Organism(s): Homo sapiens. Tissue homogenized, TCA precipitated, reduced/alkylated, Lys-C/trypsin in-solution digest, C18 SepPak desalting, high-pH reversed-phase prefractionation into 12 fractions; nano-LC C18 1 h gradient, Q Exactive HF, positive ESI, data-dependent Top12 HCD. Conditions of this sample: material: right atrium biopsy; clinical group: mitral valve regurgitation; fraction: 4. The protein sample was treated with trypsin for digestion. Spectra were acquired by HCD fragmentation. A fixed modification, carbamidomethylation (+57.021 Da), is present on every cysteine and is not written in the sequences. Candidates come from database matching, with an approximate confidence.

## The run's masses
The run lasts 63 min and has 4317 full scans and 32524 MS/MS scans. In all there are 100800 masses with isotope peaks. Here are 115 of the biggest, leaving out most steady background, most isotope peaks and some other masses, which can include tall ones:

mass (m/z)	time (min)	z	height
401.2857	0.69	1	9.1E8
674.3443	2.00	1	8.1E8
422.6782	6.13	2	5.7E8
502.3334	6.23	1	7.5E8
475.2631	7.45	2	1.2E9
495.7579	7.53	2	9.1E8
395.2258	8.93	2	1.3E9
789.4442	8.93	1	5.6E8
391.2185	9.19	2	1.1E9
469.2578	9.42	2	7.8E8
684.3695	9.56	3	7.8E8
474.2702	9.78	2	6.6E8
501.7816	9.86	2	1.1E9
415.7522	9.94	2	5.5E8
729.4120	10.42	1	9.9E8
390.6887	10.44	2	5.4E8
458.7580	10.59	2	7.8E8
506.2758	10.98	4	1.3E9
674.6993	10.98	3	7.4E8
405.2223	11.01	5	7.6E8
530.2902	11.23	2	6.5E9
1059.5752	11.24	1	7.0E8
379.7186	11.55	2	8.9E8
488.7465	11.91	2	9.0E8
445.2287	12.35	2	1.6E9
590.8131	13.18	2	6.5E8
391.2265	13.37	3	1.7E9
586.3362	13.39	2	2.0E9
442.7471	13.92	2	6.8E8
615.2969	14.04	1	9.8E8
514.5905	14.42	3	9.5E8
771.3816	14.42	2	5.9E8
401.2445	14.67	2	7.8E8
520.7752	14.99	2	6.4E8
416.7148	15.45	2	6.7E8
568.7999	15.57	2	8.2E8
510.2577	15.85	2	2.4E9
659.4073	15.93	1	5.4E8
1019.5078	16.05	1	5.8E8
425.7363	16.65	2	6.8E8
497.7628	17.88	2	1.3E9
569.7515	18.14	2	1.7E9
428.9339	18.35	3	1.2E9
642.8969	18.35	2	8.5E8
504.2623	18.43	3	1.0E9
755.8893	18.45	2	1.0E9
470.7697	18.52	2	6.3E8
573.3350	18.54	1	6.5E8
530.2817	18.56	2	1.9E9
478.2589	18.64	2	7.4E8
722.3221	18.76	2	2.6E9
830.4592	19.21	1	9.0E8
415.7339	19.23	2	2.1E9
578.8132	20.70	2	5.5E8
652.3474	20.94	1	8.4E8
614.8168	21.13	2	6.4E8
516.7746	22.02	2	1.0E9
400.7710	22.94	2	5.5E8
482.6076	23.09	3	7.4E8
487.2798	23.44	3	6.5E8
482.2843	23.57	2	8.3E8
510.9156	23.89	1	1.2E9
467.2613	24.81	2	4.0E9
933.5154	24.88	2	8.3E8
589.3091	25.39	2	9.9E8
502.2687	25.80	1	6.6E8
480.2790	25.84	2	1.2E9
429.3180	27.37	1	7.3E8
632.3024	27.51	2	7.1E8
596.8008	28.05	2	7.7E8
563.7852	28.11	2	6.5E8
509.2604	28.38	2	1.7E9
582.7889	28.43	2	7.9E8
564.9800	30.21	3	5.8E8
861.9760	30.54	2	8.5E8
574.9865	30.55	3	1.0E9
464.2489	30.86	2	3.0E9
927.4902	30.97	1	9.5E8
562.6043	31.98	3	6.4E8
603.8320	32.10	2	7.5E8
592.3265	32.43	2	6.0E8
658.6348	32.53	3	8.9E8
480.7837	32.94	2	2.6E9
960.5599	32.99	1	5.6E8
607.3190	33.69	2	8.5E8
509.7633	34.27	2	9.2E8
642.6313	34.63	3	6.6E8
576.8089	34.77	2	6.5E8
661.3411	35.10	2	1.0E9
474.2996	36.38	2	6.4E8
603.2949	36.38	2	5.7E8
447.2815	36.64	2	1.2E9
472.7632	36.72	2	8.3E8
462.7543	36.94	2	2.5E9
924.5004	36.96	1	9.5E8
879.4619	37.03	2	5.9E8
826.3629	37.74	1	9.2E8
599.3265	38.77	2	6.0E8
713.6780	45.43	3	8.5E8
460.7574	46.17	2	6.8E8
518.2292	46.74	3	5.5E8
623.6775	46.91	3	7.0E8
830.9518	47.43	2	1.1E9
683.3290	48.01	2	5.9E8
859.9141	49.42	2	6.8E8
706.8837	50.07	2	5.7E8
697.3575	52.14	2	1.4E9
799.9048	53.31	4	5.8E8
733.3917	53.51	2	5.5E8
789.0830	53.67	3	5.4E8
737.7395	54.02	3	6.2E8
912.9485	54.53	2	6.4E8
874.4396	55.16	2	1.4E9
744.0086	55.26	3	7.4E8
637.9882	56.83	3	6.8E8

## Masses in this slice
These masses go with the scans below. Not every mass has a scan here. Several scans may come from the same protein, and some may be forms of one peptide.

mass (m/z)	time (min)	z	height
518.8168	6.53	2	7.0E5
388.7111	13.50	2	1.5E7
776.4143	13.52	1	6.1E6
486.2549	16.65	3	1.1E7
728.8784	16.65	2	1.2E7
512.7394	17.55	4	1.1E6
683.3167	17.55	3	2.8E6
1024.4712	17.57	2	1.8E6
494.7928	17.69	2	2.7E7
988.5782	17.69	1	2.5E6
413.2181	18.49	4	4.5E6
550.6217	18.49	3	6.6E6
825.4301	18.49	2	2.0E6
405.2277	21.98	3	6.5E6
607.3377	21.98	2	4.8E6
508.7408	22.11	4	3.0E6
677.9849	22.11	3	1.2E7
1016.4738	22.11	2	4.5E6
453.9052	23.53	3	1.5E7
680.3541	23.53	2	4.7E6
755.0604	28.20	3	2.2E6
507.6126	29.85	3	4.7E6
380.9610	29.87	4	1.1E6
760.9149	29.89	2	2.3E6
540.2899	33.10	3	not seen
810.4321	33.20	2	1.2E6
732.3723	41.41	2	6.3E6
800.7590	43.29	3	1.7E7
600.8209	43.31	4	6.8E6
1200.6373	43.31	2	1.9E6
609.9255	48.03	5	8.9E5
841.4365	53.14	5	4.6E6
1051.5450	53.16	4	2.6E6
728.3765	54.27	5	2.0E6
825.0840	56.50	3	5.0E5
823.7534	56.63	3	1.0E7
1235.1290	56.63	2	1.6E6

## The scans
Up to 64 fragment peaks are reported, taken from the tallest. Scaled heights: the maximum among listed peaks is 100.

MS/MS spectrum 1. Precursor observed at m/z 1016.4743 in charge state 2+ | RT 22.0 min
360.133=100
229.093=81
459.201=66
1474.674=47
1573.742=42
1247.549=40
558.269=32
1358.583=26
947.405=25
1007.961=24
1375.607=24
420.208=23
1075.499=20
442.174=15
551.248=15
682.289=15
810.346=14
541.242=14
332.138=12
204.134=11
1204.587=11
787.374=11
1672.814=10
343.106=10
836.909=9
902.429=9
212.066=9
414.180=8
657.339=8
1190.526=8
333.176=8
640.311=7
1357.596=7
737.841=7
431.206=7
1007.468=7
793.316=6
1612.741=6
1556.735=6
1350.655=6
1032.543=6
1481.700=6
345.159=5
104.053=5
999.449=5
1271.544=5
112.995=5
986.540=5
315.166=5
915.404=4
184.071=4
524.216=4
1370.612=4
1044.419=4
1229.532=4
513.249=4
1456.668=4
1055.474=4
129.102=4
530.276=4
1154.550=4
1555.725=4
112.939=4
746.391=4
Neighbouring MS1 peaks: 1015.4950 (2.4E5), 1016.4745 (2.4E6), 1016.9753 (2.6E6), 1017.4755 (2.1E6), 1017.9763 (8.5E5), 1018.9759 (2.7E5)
Sequences that fit:
#1 NNMVVVQGDKHQMMSEGK (99%)
Fragment ions:
mz,ion
360.133,b3
229.093,b2
459.201,b4
1474.674,y13
1573.742,y14
1247.549,y11
558.269,b5
1358.583,y12-NH3
947.405,y8
1007.961,parent-NH3++
1375.607,y12
420.208,y4
1075.499,y9
442.174,b4-NH3
551.248,y5
682.289,y6
810.346,y7
541.242,b5-NH3
332.138,a3
204.134,y2
1204.587,b11-H2O
787.374,y14++
1672.814,y15
343.106,b3-NH3
836.909,y15++
902.429,y16++
212.066,b2-NH3
657.339,b6
1190.526,y10
333.176,y3
640.311,b6-NH3
1357.596,y12-H2O
737.841,y13++
431.206,a4
1007.468,parent-H2O++
793.316,y7-NH3
1612.741,b14
1556.735,y14-H2O isotope
1350.655,b12
1481.700,b13
345.159,NMV internal
104.053,imm(M)
315.166,y3-H2O
1229.532,y11-H2O
1456.668,y13-H2O
129.102,y1-H2O
530.276,a5
1555.725,y14-H2O

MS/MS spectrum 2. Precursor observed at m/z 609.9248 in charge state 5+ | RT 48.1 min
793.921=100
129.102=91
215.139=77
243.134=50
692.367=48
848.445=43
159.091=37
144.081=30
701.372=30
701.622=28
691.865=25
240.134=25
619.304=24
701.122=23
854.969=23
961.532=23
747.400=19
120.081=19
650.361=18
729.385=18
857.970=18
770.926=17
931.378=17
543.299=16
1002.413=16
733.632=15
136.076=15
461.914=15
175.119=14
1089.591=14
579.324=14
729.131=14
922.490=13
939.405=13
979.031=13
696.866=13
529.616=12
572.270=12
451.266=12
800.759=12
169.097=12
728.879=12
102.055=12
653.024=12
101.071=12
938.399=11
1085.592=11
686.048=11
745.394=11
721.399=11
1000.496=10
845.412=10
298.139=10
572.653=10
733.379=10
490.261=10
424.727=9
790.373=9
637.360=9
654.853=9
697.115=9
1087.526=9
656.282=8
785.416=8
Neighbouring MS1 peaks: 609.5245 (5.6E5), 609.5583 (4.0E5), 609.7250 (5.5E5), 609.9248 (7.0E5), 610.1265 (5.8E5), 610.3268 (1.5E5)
Sequences that fit:
#1 IEWSKNETVIEKPTDALQITKEEVSR isolated at M+2 (98%)
Fragment ions:
mz,ion
793.921,y14++
215.139,a2
243.134,b2
848.445,y7
159.091,imm(W)
619.304,y5
961.532,y8
747.400,y6
729.385,b12++
857.970,y15++
175.119,y1
1089.591,y9
922.490,y16++
979.031,y17++
529.616,y14+++
800.759,y21+++
102.055,imm(E)
653.024,y17+++
101.071,imm(Q)
686.048,y18+++
745.394,y13++
490.261,y4
424.727,y7++
637.360,y11++
785.416,y14-NH3++

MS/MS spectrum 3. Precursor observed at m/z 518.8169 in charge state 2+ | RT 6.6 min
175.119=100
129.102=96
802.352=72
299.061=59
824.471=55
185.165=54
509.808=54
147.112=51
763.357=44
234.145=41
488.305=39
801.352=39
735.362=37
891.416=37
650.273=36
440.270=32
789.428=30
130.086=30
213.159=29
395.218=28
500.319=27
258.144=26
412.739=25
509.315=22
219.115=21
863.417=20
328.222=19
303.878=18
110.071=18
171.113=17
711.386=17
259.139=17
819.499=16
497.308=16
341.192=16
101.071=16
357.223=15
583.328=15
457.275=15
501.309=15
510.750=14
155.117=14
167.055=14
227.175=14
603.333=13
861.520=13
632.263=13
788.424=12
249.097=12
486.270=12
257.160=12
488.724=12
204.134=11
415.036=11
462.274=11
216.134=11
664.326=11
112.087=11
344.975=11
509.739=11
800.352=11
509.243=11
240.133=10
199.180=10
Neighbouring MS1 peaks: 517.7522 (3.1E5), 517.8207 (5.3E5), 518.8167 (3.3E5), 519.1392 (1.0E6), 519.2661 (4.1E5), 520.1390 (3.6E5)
Sequences that fit:
#1 IVLQNKHGK (99%)
Fragment ions:
mz,ion
129.102,y1-H2O
824.471,y7
185.165,a2
509.808,parent-H2O++
147.112,y1
130.086,y1-NH3
213.159,b2
412.739,y7++
110.071,imm(H)
711.386,y6
341.192,y3
101.071,imm(Q)
583.328,y5
204.134,y2
462.274,y8++

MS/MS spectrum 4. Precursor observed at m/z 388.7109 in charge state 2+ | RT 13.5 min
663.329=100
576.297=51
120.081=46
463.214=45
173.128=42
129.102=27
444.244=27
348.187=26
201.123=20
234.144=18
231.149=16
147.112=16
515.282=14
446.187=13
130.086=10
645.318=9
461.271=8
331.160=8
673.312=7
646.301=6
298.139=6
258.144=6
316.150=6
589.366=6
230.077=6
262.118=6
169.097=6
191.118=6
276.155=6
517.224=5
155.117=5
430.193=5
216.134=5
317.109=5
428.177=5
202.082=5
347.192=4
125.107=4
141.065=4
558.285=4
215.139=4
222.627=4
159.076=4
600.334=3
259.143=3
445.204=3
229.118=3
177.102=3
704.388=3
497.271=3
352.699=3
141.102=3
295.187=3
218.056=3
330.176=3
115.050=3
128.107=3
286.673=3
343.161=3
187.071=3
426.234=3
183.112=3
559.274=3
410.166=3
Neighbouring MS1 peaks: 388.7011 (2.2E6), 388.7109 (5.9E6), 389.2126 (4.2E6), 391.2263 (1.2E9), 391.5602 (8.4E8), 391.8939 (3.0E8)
Sequences that fit:
#1 LSIDNSK (99%)
Fragment ions:
mz,ion
663.329,y6
576.297,y5
463.214,y4
173.128,a2
129.102,y1-H2O
348.187,y3
201.123,b2
234.144,y2
147.112,y1
446.187,y4-NH3
130.086,y1-NH3
645.318,y6-H2O
331.160,y3-NH3
646.301,y6-NH3
298.139,SID-H2O internal
316.150,SID internal
230.077,DN internal
430.193,SIDN internal
216.134,y2-H2O
317.109,DNS internal
202.082,NS internal
558.285,y5-H2O
445.204,y4-H2O
229.118,ID internal
330.176,y3-H2O
343.161,IDN internal
183.112,b2-H2O
559.274,y5-NH3

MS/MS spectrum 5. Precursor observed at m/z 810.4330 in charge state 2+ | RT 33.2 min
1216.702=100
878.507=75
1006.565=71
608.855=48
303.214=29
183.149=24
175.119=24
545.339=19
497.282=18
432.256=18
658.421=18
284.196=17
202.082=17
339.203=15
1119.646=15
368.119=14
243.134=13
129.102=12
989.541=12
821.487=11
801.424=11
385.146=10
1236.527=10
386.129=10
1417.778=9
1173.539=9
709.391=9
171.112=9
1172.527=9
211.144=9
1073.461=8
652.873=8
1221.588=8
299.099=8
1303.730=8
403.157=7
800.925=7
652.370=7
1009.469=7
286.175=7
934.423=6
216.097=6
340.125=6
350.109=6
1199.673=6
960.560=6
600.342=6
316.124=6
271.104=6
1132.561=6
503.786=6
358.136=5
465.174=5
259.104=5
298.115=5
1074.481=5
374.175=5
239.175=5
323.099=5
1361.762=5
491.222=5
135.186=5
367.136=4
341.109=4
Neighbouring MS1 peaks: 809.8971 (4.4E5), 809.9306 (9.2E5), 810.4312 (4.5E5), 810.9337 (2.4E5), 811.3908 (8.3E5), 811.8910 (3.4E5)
Sequences that fit:
#1 SNGGSPIQGYIIEKR isolated at M+1 (99%)
Fragment ions:
mz,ion
1216.702,y10
878.507,y7
1006.565,y8
608.855,y10++
303.214,y2
183.149,PI-CO internal
175.119,y1
545.339,y4
432.256,y3
658.421,y5
202.082,b2
339.203,PIQ internal
1119.646,y9
243.134,IE internal
989.541,y8-NH3
821.487,y6
801.424,parent-H2O++ isotope
385.146,b5-H2O
386.129,b5-NH3
1417.778,y13
709.391,y13++
211.144,PI internal
652.873,y11++ isotope
299.099,b4-NH3
1303.730,y11
403.157,b5
800.925,parent-H2O++
652.370,y11++
1199.673,y10-NH3
600.342,y10-NH3++
316.124,b4
503.786,y8++
259.104,b3
298.115,b4-H2O

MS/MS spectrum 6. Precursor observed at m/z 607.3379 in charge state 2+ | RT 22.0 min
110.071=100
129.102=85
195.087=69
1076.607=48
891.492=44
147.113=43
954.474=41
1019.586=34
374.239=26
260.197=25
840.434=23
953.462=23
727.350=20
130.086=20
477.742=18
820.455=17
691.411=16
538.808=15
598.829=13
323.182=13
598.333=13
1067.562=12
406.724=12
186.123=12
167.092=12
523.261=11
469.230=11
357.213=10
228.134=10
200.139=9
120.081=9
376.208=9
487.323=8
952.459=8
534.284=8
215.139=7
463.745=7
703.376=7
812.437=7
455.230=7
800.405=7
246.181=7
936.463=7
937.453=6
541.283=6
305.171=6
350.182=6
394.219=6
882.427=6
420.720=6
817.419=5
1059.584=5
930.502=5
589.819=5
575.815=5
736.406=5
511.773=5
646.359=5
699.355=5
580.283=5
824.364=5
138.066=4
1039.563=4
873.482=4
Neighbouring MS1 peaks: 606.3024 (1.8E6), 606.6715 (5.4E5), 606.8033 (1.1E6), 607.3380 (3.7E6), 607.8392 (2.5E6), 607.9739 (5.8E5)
Sequences that fit:
#1 HGKAEGFINLK (99%)
Fragment ions:
mz,ion
110.071,imm(H)
129.102,y1-H2O
195.087,b2
1076.607,y10
891.492,y8
147.113,y1
954.474,b9
1019.586,y9
374.239,y3
260.197,y2
840.434,b8
727.350,b7
130.086,y1-NH3
477.742,b9++
820.455,y7
691.411,y6
538.808,y10++
598.829,parent-NH3++
323.182,b3
598.333,parent-H2O++
1067.562,b10
186.123,GK internal
167.092,a2
523.261,b5
469.230,b9-NH3++
357.213,y3-NH3
228.134,IN internal
200.139,KA internal
120.081,imm(F)
376.208,b4-H2O
487.323,y4
534.284,b10++
812.437,a8
936.463,b9-H2O
937.453,b9-NH3
305.171,b3-H2O
394.219,b4
420.720,b8++
1059.584,y10-NH3
699.355,a7
580.283,b6
1039.563,a10
873.482,y8-H2O

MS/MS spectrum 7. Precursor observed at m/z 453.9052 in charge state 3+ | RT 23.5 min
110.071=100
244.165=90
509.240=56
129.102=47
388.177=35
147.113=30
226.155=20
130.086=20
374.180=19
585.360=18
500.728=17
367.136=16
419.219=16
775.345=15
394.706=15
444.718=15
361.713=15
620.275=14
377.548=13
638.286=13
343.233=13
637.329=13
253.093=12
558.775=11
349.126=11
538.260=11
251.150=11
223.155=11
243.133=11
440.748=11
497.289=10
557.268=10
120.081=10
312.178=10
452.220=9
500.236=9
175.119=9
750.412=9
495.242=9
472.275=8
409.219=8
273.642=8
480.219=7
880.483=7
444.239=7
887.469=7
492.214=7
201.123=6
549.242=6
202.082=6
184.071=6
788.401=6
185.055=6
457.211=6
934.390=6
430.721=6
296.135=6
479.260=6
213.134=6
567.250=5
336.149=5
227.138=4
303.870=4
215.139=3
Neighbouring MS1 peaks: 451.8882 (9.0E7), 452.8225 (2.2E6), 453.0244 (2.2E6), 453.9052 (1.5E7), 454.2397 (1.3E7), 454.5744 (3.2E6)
Sequences that fit:
#1 NDHISAHLEVPK (99%)
Fragment ions:
mz,ion
110.071,imm(H)
244.165,y2
509.240,b9++
129.102,y1-H2O
388.177,b7++
147.113,y1
226.155,y2-H2O
130.086,y1-NH3
585.360,y5
500.728,b9-NH3++
367.136,b3
775.345,b7
444.718,b8++
361.713,y6++
620.275,b6-H2O
377.548,y10+++
638.286,b6
343.233,y3
253.093,DH internal
558.775,b10++
349.126,b3-H2O
251.150,HI internal
223.155,HI-CO internal
243.133,LE internal
440.748,y8++
497.289,y9++
500.236,b9-H2O++
472.275,y4
409.219,HISA internal
480.219,b4
880.483,y8
201.123,IS internal
549.242,b5-H2O
202.082,a2
184.071,b3++
296.135,SAH internal
479.260,HLEV internal
567.250,b5
227.138,y2-NH3
215.139,LE-CO internal

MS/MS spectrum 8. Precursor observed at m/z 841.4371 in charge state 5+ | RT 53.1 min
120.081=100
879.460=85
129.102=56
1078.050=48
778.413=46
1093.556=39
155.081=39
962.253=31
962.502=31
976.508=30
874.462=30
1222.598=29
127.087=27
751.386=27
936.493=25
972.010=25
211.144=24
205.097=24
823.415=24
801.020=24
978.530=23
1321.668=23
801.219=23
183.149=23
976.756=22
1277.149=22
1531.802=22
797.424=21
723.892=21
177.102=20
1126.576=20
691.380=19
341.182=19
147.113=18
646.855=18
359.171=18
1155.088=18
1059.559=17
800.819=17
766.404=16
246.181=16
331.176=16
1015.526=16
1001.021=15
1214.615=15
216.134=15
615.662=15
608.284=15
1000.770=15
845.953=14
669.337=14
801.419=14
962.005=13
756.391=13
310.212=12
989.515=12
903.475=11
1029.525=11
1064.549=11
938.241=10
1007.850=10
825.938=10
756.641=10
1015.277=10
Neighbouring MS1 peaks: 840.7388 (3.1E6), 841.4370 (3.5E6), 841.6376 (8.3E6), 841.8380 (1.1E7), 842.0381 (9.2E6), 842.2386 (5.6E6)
Sequences that fit:
#1 FGPGPPCVSKPLVAKDPFGPPDAPDKPIVEDVTSNSMLVK (99%)
Fragment ions:
mz,ion
120.081,imm(F)
879.460,y8
129.102,y1-H2O
1078.050,y20++
778.413,y7
1093.556,y10
155.081,GP internal
976.508,b19++
874.462,b17++
1222.598,y11
127.087,GP-CO internal
751.386,y21+++
936.493,y17++
972.010,y18++
211.144,PL internal
205.097,b2
978.530,y9
1321.668,y12
183.149,PL-CO internal
1277.149,y24++
1531.802,y14
177.102,a2
1126.576,y21++
691.380,y6
341.182,KDP internal
147.113,y1
359.171,b4
1155.088,y22++
1059.559,y30+++
766.404,y14++
246.181,y2
331.176,a4
216.134,SK internal
608.284,PGPPCV internal
669.337,PPCVSK internal
310.212,PLV internal
989.515,y28+++
1029.525,y19++
1064.549,b21-H2O++
825.938,b16++

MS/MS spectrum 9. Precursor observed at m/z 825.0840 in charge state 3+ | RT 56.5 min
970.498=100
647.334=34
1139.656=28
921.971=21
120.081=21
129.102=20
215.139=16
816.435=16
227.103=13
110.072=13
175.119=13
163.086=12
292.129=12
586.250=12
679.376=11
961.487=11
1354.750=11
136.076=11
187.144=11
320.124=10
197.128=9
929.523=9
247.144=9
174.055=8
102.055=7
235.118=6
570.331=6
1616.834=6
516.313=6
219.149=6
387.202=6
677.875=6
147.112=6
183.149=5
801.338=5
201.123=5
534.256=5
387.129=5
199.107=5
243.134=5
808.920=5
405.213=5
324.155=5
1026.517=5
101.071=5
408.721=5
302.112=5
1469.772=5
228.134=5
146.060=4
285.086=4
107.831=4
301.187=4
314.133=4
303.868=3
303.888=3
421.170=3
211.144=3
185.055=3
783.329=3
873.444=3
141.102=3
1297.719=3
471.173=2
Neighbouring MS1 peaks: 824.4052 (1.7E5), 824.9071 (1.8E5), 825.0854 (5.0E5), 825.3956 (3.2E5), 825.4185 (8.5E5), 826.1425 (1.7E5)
Sequences that fit:
#1 LTW(+3.99)EPPEFDGGTPILHYVLER (90%)
Fragment ions:
mz,ion
970.498,y17++
1139.656,y9
921.971,y16++
120.081,imm(F)
215.139,b2
816.435,y6
227.103,EP internal
110.072,imm(H)
175.119,y1
292.129,TW(+3.99) internal
586.250,PPEFD internal
679.376,y5
961.487,y17-H2O++
1354.750,y12
136.076,imm(Y)
187.144,a2
320.124,W(+3.99)E internal
197.128,b2-H2O
929.523,y7
102.055,imm(E)
570.331,y9++
1616.834,y14
516.313,y4
387.202,b3-H2O
677.875,y12++
183.149,PI-CO internal
534.256,b4
199.107,TP internal
243.134,LE internal
808.920,y14++
405.213,b3
324.155,EPP internal
408.721,y6++
302.112,W(+3.99)E-H2O internal
1469.772,y13
421.170,TW(+3.99)E internal
211.144,PI internal
873.444,y15++
1297.719,y11

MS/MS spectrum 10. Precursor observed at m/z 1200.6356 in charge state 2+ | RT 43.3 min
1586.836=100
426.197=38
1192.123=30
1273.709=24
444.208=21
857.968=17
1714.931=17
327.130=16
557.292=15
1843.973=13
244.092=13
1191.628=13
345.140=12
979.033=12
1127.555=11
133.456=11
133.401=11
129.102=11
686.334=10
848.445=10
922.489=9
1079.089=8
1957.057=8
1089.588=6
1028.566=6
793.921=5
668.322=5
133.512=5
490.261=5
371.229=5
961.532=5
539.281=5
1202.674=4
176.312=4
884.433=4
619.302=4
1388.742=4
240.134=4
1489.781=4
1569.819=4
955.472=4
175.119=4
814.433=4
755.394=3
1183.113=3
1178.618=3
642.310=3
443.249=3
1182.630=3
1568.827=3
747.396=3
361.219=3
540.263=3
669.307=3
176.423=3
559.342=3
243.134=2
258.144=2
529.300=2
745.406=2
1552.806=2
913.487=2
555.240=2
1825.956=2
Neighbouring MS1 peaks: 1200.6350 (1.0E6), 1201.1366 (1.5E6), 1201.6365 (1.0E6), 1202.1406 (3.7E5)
Sequences that fit:
#1 NETVIEKPTDALQITKEEVSR (99%)
Fragment ions:
mz,ion
1586.836,y14
426.197,b4-H2O
1192.123,parent-NH3++
1273.709,y11
444.208,b4
857.968,y15++
1714.931,y15
327.130,b3-H2O
557.292,b5
1843.973,y16
244.092,b2
1191.628,parent-H2O++
345.140,b3
979.033,y17++
1127.555,b10
686.334,b6
848.445,y7
922.489,y16++
1079.089,y19++
1957.057,y17
1089.588,y9
1028.566,y18++
793.921,y14++
668.322,b6-H2O
490.261,y4
371.229,IEK internal
961.532,y8
539.281,b5-H2O
1202.674,y10
619.302,y5
1388.742,y12
240.134,EK-H2O internal
1489.781,y13
1569.819,y14-NH3
175.119,y1
814.433,b7
443.249,ETVI internal
1568.827,y14-H2O
747.396,y6
361.219,y3
540.263,b5-NH3
669.307,b6-NH3
243.134,IE internal
258.144,EK internal
529.300,a5
1552.806,b14
913.487,y16-H2O++
1825.956,y16-H2O

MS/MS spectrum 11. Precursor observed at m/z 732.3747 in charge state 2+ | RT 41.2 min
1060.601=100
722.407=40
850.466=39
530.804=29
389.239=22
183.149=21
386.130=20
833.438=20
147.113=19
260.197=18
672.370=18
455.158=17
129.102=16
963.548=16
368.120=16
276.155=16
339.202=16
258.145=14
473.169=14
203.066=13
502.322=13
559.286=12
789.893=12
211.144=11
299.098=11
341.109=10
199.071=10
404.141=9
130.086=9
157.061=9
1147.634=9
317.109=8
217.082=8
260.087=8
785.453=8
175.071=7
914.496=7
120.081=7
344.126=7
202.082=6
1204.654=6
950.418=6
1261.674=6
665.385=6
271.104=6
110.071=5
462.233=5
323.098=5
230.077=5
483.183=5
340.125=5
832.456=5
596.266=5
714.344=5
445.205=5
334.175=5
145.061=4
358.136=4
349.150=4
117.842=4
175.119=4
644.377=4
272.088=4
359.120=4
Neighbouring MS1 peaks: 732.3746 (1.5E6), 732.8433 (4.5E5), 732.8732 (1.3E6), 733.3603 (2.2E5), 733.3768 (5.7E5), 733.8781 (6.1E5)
Sequences that fit:
#1 SN(+0.98)GGSPIQGYIIEK (98%)
Fragment ions:
mz,ion
1060.601,y9
722.407,y6
850.466,y7
530.804,y9++
389.239,y3
183.149,PI-CO internal
386.130,b5-H2O
833.438,y7-NH3
147.113,y1
672.370,PIQGYI internal
129.102,y1-H2O
963.548,y8
276.155,y2
339.202,PIQ internal
258.145,y2-H2O
203.066,b2
502.322,y4
559.286,PIQGY internal
211.144,PI internal
299.098,b4-H2O
404.141,b5
130.086,y1-NH3
1147.634,y10
317.109,b4
260.087,b3
175.071,a2
202.082,GGS internal
1204.654,y11
1261.674,y12
665.385,y5
462.233,IQGY internal
230.077,N(+0.98)GG internal
483.183,b6-H2O
832.456,y7-H2O
596.266,b7-H2O
334.175,GYI internal
145.061,GS internal
349.150,QGY internal

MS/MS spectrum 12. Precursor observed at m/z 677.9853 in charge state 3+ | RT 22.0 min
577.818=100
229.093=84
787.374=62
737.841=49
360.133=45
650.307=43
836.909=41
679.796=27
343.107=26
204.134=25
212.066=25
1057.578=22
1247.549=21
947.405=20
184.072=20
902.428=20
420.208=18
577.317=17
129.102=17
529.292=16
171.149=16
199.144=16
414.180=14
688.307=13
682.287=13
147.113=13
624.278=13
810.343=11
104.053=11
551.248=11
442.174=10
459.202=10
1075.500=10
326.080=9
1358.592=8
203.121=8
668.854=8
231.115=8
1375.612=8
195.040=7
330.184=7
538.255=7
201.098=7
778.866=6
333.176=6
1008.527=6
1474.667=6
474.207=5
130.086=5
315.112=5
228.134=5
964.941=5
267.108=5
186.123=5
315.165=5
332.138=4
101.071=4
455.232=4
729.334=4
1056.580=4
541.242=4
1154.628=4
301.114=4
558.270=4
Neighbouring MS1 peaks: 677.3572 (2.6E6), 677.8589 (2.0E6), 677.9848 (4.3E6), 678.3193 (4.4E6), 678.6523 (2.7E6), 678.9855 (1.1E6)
Same neutral mass as scan 1, at another charge and at about the same time. The peaks in common include that scan's y9, y11, y12, y13, y13++, y14++, y15++ and y16++.
Sequences that fit:
#1 NNMVVVQGDKHQMMSEGK (99%)
Fragment ions:
mz,ion
229.093,b2
787.374,y14++
737.841,y13++
360.133,b3
836.909,y15++
679.796,y12-NH3++
343.107,b3-NH3
204.134,y2
212.066,b2-NH3
1247.549,y11
947.405,y8
902.428,y16++
420.208,y4
129.102,y1-H2O
171.149,VV-CO internal
199.144,VV internal
688.307,y12++
682.287,y6
147.113,y1
624.278,y11++
810.343,y7
104.053,imm(M)
551.248,y5
442.174,b4-NH3
459.202,b4
1075.500,y9
1358.592,y12-NH3
203.121,MV-CO internal
231.115,MV internal
1375.612,y12
330.184,MVV internal
538.255,y9++
201.098,a2
778.866,y14-NH3++
333.176,y3
1474.667,y13
474.207,y8++
130.086,y1-NH3
228.134,VQ internal
186.123,y2-H2O
315.165,y3-H2O
332.138,a3
101.071,imm(Q)
729.334,y13-NH3++
541.242,b5-NH3
301.114,QGD internal
558.270,b5

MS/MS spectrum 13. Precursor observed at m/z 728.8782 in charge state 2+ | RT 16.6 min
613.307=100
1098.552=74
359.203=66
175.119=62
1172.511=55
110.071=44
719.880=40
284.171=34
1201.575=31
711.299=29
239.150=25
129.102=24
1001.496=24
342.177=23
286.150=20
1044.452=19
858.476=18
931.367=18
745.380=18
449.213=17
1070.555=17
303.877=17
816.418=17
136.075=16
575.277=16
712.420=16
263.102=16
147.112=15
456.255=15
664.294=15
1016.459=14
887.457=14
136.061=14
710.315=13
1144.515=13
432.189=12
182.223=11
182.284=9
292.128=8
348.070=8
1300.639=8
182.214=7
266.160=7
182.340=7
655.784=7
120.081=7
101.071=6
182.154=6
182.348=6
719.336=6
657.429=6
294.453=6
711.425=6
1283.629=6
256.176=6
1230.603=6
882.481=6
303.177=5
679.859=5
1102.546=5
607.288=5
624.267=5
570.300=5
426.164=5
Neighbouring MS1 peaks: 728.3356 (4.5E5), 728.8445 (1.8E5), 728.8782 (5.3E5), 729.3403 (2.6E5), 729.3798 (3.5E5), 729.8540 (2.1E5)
Sequences that fit:
#1 VRAENAAGISEPSR (99%)
Fragment ions:
mz,ion
1098.552,b11
359.203,y3
175.119,y1
1201.575,y12
239.150,b2-NH3
1001.496,y10
342.177,y3-NH3
745.380,y7
1070.555,a11
816.418,y8
575.277,y5
456.255,b4
887.457,y9
256.176,b2
882.481,b9
570.300,b5

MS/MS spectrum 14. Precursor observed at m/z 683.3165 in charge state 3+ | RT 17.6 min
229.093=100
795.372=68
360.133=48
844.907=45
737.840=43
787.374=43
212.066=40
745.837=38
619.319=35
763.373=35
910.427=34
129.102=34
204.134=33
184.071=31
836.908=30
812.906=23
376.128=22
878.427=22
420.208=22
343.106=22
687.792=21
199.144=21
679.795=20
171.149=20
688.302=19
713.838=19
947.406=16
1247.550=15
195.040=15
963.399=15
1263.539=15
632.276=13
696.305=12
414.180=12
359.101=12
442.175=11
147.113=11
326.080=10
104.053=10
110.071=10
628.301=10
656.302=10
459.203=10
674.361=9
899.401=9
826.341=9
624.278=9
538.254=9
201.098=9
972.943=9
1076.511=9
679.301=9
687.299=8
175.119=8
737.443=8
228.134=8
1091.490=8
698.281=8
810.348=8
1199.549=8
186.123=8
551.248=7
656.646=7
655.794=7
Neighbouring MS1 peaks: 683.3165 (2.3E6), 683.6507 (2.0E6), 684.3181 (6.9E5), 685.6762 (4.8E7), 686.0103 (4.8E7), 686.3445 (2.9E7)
Relative to scan 12, this peptide measures about 15.99 Da heavier. Shared peaks include scan 12's b2, b3, b4, y1, y2, y4 and y5. Moved by the same mass: that scan's y6 to 698.281, y7 to 826.341, y8 to 963.399, y9 to 1091.490, y11 to 1263.539.
Sequences that fit:
#1 NNMVVVQGDKHQM(+15.99)MSEGK (90%)
#2 NNMVVVQGDKHQMM(+15.99)SEGK (10%)
Fragment ions (best match):
mz,ion
229.093,b2
795.372,y14++
360.133,b3
844.907,y15++
212.066,b2-NH3
745.837,y13++
763.373,y14-CH4SO++
910.427,y16++
129.102,y1-H2O
204.134,y2
812.906,y15-CH4SO++
878.427,y16-CH4SO++
420.208,y4
343.106,b3-NH3
687.792,y12-NH3++
199.144,VV internal
171.149,VV-CO internal
713.838,y13-CH4SO++
963.399,y8
1263.539,y11
632.276,y11++
696.305,y12++
442.175,b4-NH3
147.113,y1
104.053,imm(M)
110.071,imm(H)
459.203,b4
899.401,y8-CH4SO
826.341,y7
201.098,a2
687.299,y12-H2O++
228.134,VQ internal
1091.490,y9
698.281,y6
1199.549,y11-CH4SO
186.123,y2-H2O
551.248,y5

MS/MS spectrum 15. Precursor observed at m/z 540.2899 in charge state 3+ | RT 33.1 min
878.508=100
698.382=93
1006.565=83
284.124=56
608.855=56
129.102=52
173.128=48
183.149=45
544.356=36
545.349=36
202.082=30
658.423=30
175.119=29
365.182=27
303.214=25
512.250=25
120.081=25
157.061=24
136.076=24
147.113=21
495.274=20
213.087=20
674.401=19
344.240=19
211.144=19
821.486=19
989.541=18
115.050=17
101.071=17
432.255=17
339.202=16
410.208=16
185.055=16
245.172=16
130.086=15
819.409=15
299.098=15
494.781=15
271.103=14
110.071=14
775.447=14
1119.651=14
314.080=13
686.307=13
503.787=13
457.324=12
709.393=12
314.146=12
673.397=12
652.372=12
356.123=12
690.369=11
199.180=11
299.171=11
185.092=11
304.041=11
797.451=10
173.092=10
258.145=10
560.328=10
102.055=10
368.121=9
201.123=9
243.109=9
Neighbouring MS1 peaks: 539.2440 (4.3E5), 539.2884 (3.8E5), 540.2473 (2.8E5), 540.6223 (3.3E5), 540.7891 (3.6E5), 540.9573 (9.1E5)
Sequences that fit:
#1 SNGGSPIQGYIIEKR (99%)
Fragment ions:
mz,ion
878.508,y7
1006.565,y8
608.855,y10++
183.149,PI-CO internal
202.082,b2
658.423,y5
175.119,y1
303.214,y2
136.076,imm(Y)
495.274,y8-NH3++
211.144,PI internal
821.486,y6
989.541,y8-NH3
115.050,GG internal
101.071,imm(Q)
432.255,y3
339.202,PIQ internal
185.055,b2-NH3
299.098,b4-NH3
494.781,y8-H2O++
1119.651,y9
503.787,y8++
709.393,y13++
652.372,y11++
299.171,IQG internal
185.092,SP internal
258.145,EK internal
560.328,y9++
102.055,imm(E)

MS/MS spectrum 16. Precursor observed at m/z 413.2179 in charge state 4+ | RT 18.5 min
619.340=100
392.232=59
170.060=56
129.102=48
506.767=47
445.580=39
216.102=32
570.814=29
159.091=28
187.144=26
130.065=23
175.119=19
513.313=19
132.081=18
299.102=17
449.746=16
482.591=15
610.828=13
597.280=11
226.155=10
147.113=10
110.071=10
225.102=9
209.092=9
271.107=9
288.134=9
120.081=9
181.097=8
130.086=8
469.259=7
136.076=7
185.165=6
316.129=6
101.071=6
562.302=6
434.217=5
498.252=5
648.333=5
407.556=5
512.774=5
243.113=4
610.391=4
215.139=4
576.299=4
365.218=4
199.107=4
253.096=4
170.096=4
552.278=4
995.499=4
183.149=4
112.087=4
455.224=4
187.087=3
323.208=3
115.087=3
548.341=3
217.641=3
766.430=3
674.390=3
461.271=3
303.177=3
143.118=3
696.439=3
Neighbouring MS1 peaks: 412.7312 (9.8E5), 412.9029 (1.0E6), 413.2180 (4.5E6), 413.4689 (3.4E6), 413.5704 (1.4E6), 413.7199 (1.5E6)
Sequences that fit:
#1 WEPPKNDGGRPIQR (99%)
Fragment ions:
mz,ion
619.340,y11++
392.232,y7++
506.767,y9++
445.580,y12+++
570.814,y10++
159.091,imm(W)
175.119,y1
513.313,y4
449.746,y8++
610.828,y11-NH3++
226.155,PK internal
288.134,a2
316.129,b2
101.071,imm(Q)
562.302,y10-NH3++
498.252,y9-NH3++
552.278,PPKND internal
995.499,y9-NH3
112.087,imm(R-NH3)
455.224,PKND internal
323.208,PPK internal
766.430,y7-NH3
303.177,y2

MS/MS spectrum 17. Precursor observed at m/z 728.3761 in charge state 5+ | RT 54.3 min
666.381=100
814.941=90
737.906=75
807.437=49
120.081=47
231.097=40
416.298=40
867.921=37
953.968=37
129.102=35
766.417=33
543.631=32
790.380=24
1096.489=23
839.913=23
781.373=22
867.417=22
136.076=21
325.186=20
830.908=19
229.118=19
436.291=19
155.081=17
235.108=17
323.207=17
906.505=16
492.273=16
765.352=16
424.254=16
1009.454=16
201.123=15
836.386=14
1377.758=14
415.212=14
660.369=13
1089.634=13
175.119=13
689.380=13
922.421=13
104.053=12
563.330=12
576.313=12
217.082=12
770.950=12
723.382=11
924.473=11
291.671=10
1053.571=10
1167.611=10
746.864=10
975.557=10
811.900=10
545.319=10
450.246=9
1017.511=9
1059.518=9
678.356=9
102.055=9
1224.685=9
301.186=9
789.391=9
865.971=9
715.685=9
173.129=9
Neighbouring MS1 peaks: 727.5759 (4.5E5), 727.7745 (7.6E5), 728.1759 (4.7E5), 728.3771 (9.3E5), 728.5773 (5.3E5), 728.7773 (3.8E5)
Sequences that fit:
#1 VENDHGIAKAPCTVSVLDTPGPPINFVFEDIRK isolated at M+2 (99%)
Fragment ions:
mz,ion
814.941,y14++
737.906,y12++
807.437,y6
120.081,imm(F)
416.298,y3
953.968,b18++
129.102,y1-H2O
766.417,y13++
543.631,y14+++
790.380,b15++
839.913,b16++
781.373,b15-H2O++
325.186,PIN internal
830.908,b16-H2O++
229.118,b2
155.081,PG internal
906.505,y7
492.273,y12+++
765.352,b7
201.123,a2
836.386,b8
1377.758,y11
660.369,y5
689.380,y11++
576.313,PGPPIN internal
217.082,DT internal
1053.571,y8
1167.611,y9
746.864,b14++
1017.511,b10-H2O
102.055,imm(E)

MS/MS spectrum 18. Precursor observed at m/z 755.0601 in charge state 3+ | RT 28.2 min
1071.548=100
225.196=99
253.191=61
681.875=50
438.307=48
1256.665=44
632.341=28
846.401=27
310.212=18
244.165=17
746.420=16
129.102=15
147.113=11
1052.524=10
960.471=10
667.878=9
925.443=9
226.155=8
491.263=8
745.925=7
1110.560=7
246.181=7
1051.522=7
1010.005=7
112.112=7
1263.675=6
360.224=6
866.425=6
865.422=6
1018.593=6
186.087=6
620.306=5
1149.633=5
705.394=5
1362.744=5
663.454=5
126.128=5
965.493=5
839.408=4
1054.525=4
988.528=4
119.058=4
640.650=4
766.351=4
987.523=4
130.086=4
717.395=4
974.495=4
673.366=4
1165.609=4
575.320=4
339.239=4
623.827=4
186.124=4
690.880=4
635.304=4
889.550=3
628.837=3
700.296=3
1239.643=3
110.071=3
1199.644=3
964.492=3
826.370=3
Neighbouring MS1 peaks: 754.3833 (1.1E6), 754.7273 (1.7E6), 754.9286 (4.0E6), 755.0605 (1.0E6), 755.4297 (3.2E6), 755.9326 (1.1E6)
Sequences that fit:
#1 ASDRLTMKNDHISAHLEVPK isolated at M+1 (80%)
Fragment ions:
mz,ion
244.165,y2
129.102,y1-H2O
147.113,y1
960.471,b17++
226.155,y2-H2O
1010.005,b18++
705.394,y6-NH3
839.408,b15++
130.086,y1-NH3
635.304,b11++
110.071,imm(H)

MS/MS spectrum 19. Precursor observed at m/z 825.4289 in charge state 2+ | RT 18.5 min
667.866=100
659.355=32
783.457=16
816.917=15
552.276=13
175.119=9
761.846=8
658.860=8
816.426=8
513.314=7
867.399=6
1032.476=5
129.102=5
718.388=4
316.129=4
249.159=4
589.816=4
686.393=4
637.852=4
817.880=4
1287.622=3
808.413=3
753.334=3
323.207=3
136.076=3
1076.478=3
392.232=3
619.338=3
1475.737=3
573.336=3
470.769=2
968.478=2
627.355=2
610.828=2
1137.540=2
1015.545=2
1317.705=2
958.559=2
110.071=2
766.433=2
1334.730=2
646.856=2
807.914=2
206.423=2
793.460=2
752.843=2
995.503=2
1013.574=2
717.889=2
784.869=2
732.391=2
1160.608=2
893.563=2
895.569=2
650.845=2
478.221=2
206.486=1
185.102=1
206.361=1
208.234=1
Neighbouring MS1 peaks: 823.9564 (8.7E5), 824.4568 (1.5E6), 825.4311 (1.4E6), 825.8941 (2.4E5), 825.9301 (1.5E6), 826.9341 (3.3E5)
Same neutral mass as scan 16, in a different charge state and at about the same time. The peaks in common include scan 16's b2, y1, y4, y7++ and y11++.
Sequences that fit:
#1 WEPPKNDGGRPIQR (90%)
Fragment ions:
mz,ion
667.866,y12++
659.355,y12-NH3++
783.457,y7
816.917,parent-NH3++
552.276,PPKND internal
175.119,y1
658.860,y12-H2O++
816.426,parent-H2O++
513.314,y4
867.399,b7
316.129,b2
323.207,PPK internal
392.232,y7++
619.338,y11++
1475.737,b13
610.828,y11-NH3++
1137.540,b10
1317.705,y12-NH3
766.433,y7-NH3
1334.730,y12
995.503,y9-NH3
732.391,y13++

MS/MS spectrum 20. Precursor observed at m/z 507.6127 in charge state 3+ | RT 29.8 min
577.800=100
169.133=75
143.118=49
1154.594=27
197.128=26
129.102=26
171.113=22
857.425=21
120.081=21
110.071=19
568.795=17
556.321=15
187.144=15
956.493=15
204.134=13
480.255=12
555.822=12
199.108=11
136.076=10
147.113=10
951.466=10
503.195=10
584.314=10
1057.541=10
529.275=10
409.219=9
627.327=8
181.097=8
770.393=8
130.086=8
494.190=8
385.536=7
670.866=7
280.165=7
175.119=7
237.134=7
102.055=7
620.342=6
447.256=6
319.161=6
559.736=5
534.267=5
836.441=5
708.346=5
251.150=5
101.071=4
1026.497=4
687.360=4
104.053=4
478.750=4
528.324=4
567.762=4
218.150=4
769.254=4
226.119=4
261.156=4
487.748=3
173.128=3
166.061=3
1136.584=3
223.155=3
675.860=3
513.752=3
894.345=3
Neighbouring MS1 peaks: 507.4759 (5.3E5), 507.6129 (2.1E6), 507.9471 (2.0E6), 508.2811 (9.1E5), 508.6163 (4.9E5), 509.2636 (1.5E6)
Sequences that fit:
#1 AVPVPTVSWHKDGK (99%)
Fragment ions:
mz,ion
577.800,y10++
169.133,VP-CO internal
143.118,a2
1154.594,y10
197.128,VP internal
129.102,y1-H2O
171.113,b2
857.425,y7
110.071,imm(H)
568.795,y10-H2O++
956.493,y8
204.134,y2
199.108,PT internal
147.113,y1
584.314,y5
1057.541,y9
529.275,y9++
181.097,PT-H2O internal
770.393,y6
130.086,y1-NH3
447.256,y4
319.161,y3
708.346,PTVSWH internal
478.750,y8++
1136.584,y10-H2O
675.860,y12++

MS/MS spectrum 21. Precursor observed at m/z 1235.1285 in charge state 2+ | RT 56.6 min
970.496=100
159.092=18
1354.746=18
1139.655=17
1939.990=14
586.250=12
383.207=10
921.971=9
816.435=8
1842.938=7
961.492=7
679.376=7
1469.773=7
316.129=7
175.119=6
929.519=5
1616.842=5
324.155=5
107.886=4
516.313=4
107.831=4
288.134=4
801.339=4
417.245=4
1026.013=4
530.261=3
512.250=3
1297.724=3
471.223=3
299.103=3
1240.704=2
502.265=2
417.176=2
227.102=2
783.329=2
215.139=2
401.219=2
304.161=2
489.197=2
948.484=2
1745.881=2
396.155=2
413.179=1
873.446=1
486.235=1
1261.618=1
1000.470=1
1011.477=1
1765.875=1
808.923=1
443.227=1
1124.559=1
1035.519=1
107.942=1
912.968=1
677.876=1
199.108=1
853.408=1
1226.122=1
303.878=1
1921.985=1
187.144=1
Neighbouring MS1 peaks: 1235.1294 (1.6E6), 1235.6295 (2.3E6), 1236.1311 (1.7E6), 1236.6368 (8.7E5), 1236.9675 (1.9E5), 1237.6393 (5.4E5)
Relative to scan 9, the neutral mass is about 3.99 Da lighter. The peaks in common include scan 9's y12, y12++, y13, y14, y14++, y15++, y16++ and y17++. Shifted by that mass: scan 9's b3 to 401.219, b4 to 530.261.
Sequences that fit:
#1 LTWEPPEFDGGTPILHYVLER (99%)
Fragment ions:
mz,ion
970.496,y17++
159.092,imm(W)
1354.746,y12
1139.655,y9
1939.990,y17
586.250,PPEFD internal
383.207,b3-H2O
921.971,y16++
816.435,y6
1842.938,y16
961.492,y17-H2O++
679.376,y5
1469.773,y13
316.129,WE internal
175.119,y1
929.519,y7
1616.842,y14
324.155,EPP internal
516.313,y4
288.134,TW internal
417.245,y3
1026.013,y18-H2O++
530.261,b4
512.250,b4-H2O
1297.724,y11
471.223,PPEF internal
1240.704,y10
502.265,a4
417.176,TWE internal
227.102,EP internal
215.139,b2
401.219,b3
304.161,y2
489.197,PEFD internal
1745.881,y15
413.179,WEP internal
873.446,y15++
1000.470,b8
808.923,y14++
912.968,y16-H2O++
677.876,y12++
199.108,TP internal
853.408,b7
1226.122,parent-H2O++
1921.985,y17-H2O
187.144,a2

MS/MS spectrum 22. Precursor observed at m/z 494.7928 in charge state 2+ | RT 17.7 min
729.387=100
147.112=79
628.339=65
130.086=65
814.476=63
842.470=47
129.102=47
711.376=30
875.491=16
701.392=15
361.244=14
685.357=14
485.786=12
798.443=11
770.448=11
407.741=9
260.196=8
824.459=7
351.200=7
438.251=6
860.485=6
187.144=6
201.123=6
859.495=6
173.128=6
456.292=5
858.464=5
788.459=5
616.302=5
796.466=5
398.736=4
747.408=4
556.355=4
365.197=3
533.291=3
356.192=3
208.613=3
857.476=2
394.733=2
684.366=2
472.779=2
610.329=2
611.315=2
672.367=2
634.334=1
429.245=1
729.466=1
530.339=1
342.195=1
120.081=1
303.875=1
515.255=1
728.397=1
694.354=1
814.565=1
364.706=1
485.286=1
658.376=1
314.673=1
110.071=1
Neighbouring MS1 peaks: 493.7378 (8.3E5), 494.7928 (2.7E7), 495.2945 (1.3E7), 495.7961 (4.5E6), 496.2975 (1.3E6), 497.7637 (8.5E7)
Sequences that fit:
#1 LSVRGDTIK (99%)
Fragment ions:
mz,ion
729.387,b7
147.112,y1
628.339,b6
130.086,y1-NH3
814.476,a8
842.470,b8
129.102,y1-H2O
711.376,b7-H2O
875.491,y8
701.392,a7
361.244,y3
485.786,parent-H2O++
770.448,y7-H2O
260.196,y2
824.459,b8-H2O
438.251,y8++
201.123,b2
173.128,a2
456.292,b4
858.464,y8-NH3
788.459,y7
365.197,b7++
533.291,y5
356.192,b7-H2O++
857.476,y8-H2O
394.733,y7++
610.329,b6-H2O
611.315,b6-NH3
672.367,y6-NH3
429.245,y8-H2O++
314.673,b6++

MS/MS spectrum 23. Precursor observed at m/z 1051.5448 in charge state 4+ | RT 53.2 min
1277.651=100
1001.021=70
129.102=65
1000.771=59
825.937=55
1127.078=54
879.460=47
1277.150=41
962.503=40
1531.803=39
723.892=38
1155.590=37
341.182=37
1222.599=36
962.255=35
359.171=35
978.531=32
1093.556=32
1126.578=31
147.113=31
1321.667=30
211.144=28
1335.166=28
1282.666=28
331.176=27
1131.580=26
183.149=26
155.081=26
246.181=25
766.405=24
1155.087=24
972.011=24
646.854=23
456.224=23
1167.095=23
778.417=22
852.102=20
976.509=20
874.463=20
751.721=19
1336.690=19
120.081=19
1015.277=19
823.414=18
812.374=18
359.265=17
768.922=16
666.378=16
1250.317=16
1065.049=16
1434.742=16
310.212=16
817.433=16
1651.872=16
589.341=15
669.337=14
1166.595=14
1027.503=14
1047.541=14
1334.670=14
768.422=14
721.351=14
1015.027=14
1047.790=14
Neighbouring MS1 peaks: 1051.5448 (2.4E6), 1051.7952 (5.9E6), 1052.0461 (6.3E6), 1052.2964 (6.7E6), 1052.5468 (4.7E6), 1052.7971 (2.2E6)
Same neutral mass as scan 8, at another charge and at about the same time. The peaks in common include scan 8's y11, y12, y14, y14++, y18++, y21++, y22++ and y24++.
Sequences that fit:
#1 FGPGPPCVSKPLVAKDPFGPPDAPDKPIVEDVTSNSMLVK (99%)
Fragment ions:
mz,ion
1277.651,y24++ isotope
129.102,y1-H2O
825.937,b16++
1127.078,y21++ isotope
879.460,y8
1277.150,y24++
1531.803,y14
1155.590,y22++ isotope
341.182,KDP internal
1222.599,y11
359.171,b4
978.531,y9
1093.556,y10
1126.578,y21++
147.113,y1
1321.667,y12
211.144,PL internal
1335.166,y25++ isotope
331.176,a4
183.149,PL-CO internal
155.081,GP internal
246.181,y2
766.405,y14++
1155.087,y22++
972.011,y18++
456.224,b5
1167.095,b23++ isotope
778.417,y7
976.509,b19++
874.463,b17++
120.081,imm(F)
812.374,b8
359.265,y3
768.922,b15++ isotope
1065.049,b21-NH3++
1434.742,y13
310.212,PLV internal
669.337,PPCVSK internal
1166.595,b23++
1027.503,b10
1334.670,y25++
768.422,b15++

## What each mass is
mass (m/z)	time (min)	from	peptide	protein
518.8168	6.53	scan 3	IVLQNKHGK	TTN
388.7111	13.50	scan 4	LSIDNSK	TTN
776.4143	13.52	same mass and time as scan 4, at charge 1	LSIDNSK	TTN
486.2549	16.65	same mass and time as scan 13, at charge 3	VRAENAAGISEPSR	TTN
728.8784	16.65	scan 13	VRAENAAGISEPSR	TTN
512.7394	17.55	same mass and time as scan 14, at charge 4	NNMVVVQGDKHQM(+15.99)MSEGK (site uncertain)	TTN
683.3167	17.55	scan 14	NNMVVVQGDKHQM(+15.99)MSEGK (site uncertain)	TTN
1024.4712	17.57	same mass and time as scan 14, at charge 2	NNMVVVQGDKHQM(+15.99)MSEGK (site uncertain)	TTN
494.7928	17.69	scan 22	LSVRGDTIK	TTN
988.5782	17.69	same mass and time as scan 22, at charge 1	LSVRGDTIK	TTN
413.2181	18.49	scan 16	WEPPKNDGGRPIQR	TTN
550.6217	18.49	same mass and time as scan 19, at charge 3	WEPPKNDGGRPIQR	TTN
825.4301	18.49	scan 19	WEPPKNDGGRPIQR	TTN
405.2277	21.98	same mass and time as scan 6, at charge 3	HGKAEGFINLK	TTN
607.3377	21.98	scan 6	HGKAEGFINLK	TTN
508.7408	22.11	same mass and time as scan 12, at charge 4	NNMVVVQGDKHQMMSEGK	TTN
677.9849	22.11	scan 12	NNMVVVQGDKHQMMSEGK	TTN
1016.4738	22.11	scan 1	NNMVVVQGDKHQMMSEGK	TTN
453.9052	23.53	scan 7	NDHISAHLEVPK	TTN
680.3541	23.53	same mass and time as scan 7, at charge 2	NDHISAHLEVPK	TTN
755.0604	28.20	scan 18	ASDRLTMKNDHISAHLEVPK isolated at M+1 (uncertain)	TTN, if the peptide is right
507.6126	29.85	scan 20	AVPVPTVSWHKDGK	TTN
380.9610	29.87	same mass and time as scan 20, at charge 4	AVPVPTVSWHKDGK	TTN
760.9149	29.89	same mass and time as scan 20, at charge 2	AVPVPTVSWHKDGK	TTN
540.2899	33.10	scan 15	SNGGSPIQGYIIEKR	TTN
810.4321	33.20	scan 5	SNGGSPIQGYIIEKR isolated at M+1	TTN
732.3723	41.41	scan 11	SN(+0.98)GGSPIQGYIIEK	TTN
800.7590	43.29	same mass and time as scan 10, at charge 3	NETVIEKPTDALQITKEEVSR	TTN
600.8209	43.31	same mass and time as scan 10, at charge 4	NETVIEKPTDALQITKEEVSR	TTN
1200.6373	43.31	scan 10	NETVIEKPTDALQITKEEVSR	TTN
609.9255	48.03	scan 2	IEWSKNETVIEKPTDALQITKEEVSR isolated at M+2	TTN
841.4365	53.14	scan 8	FGPGPPCVSKPLVAKDPFGPPDAPDKPIVEDVTSNSMLVK	TTN
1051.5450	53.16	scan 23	FGPGPPCVSKPLVAKDPFGPPDAPDKPIVEDVTSNSMLVK	TTN
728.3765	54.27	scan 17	VENDHGIAKAPCTVSVLDTPGPPINFVFEDIRK isolated at M+2	TTN
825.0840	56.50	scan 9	LTW(+3.99)EPPEFDGGTPILHYVLER	TTN
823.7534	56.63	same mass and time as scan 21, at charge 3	LTWEPPEFDGGTPILHYVLER	TTN
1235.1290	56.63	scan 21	LTWEPPEFDGGTPILHYVLER	TTN

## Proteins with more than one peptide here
- Scans 1, 2, 3, 4, 5, 6, 7, 8, 9, 10, 11, 12, 13, 14, 15, 16, 17, 19, 20, 21, 22 and 23: 16 peptides of Titin (TTN, Q8WZ42). These scans cover residues 13874-13891, 13996-14012, 15131-15144, 15339-15352, 15364-15375, 15425-15445, 15581-15594, 15681-15687, 15710-15742, 15810-15849, 16247-16261, 16328-16336 and 16357-16382 of its 34350 residues. Scan 18 may belong here too.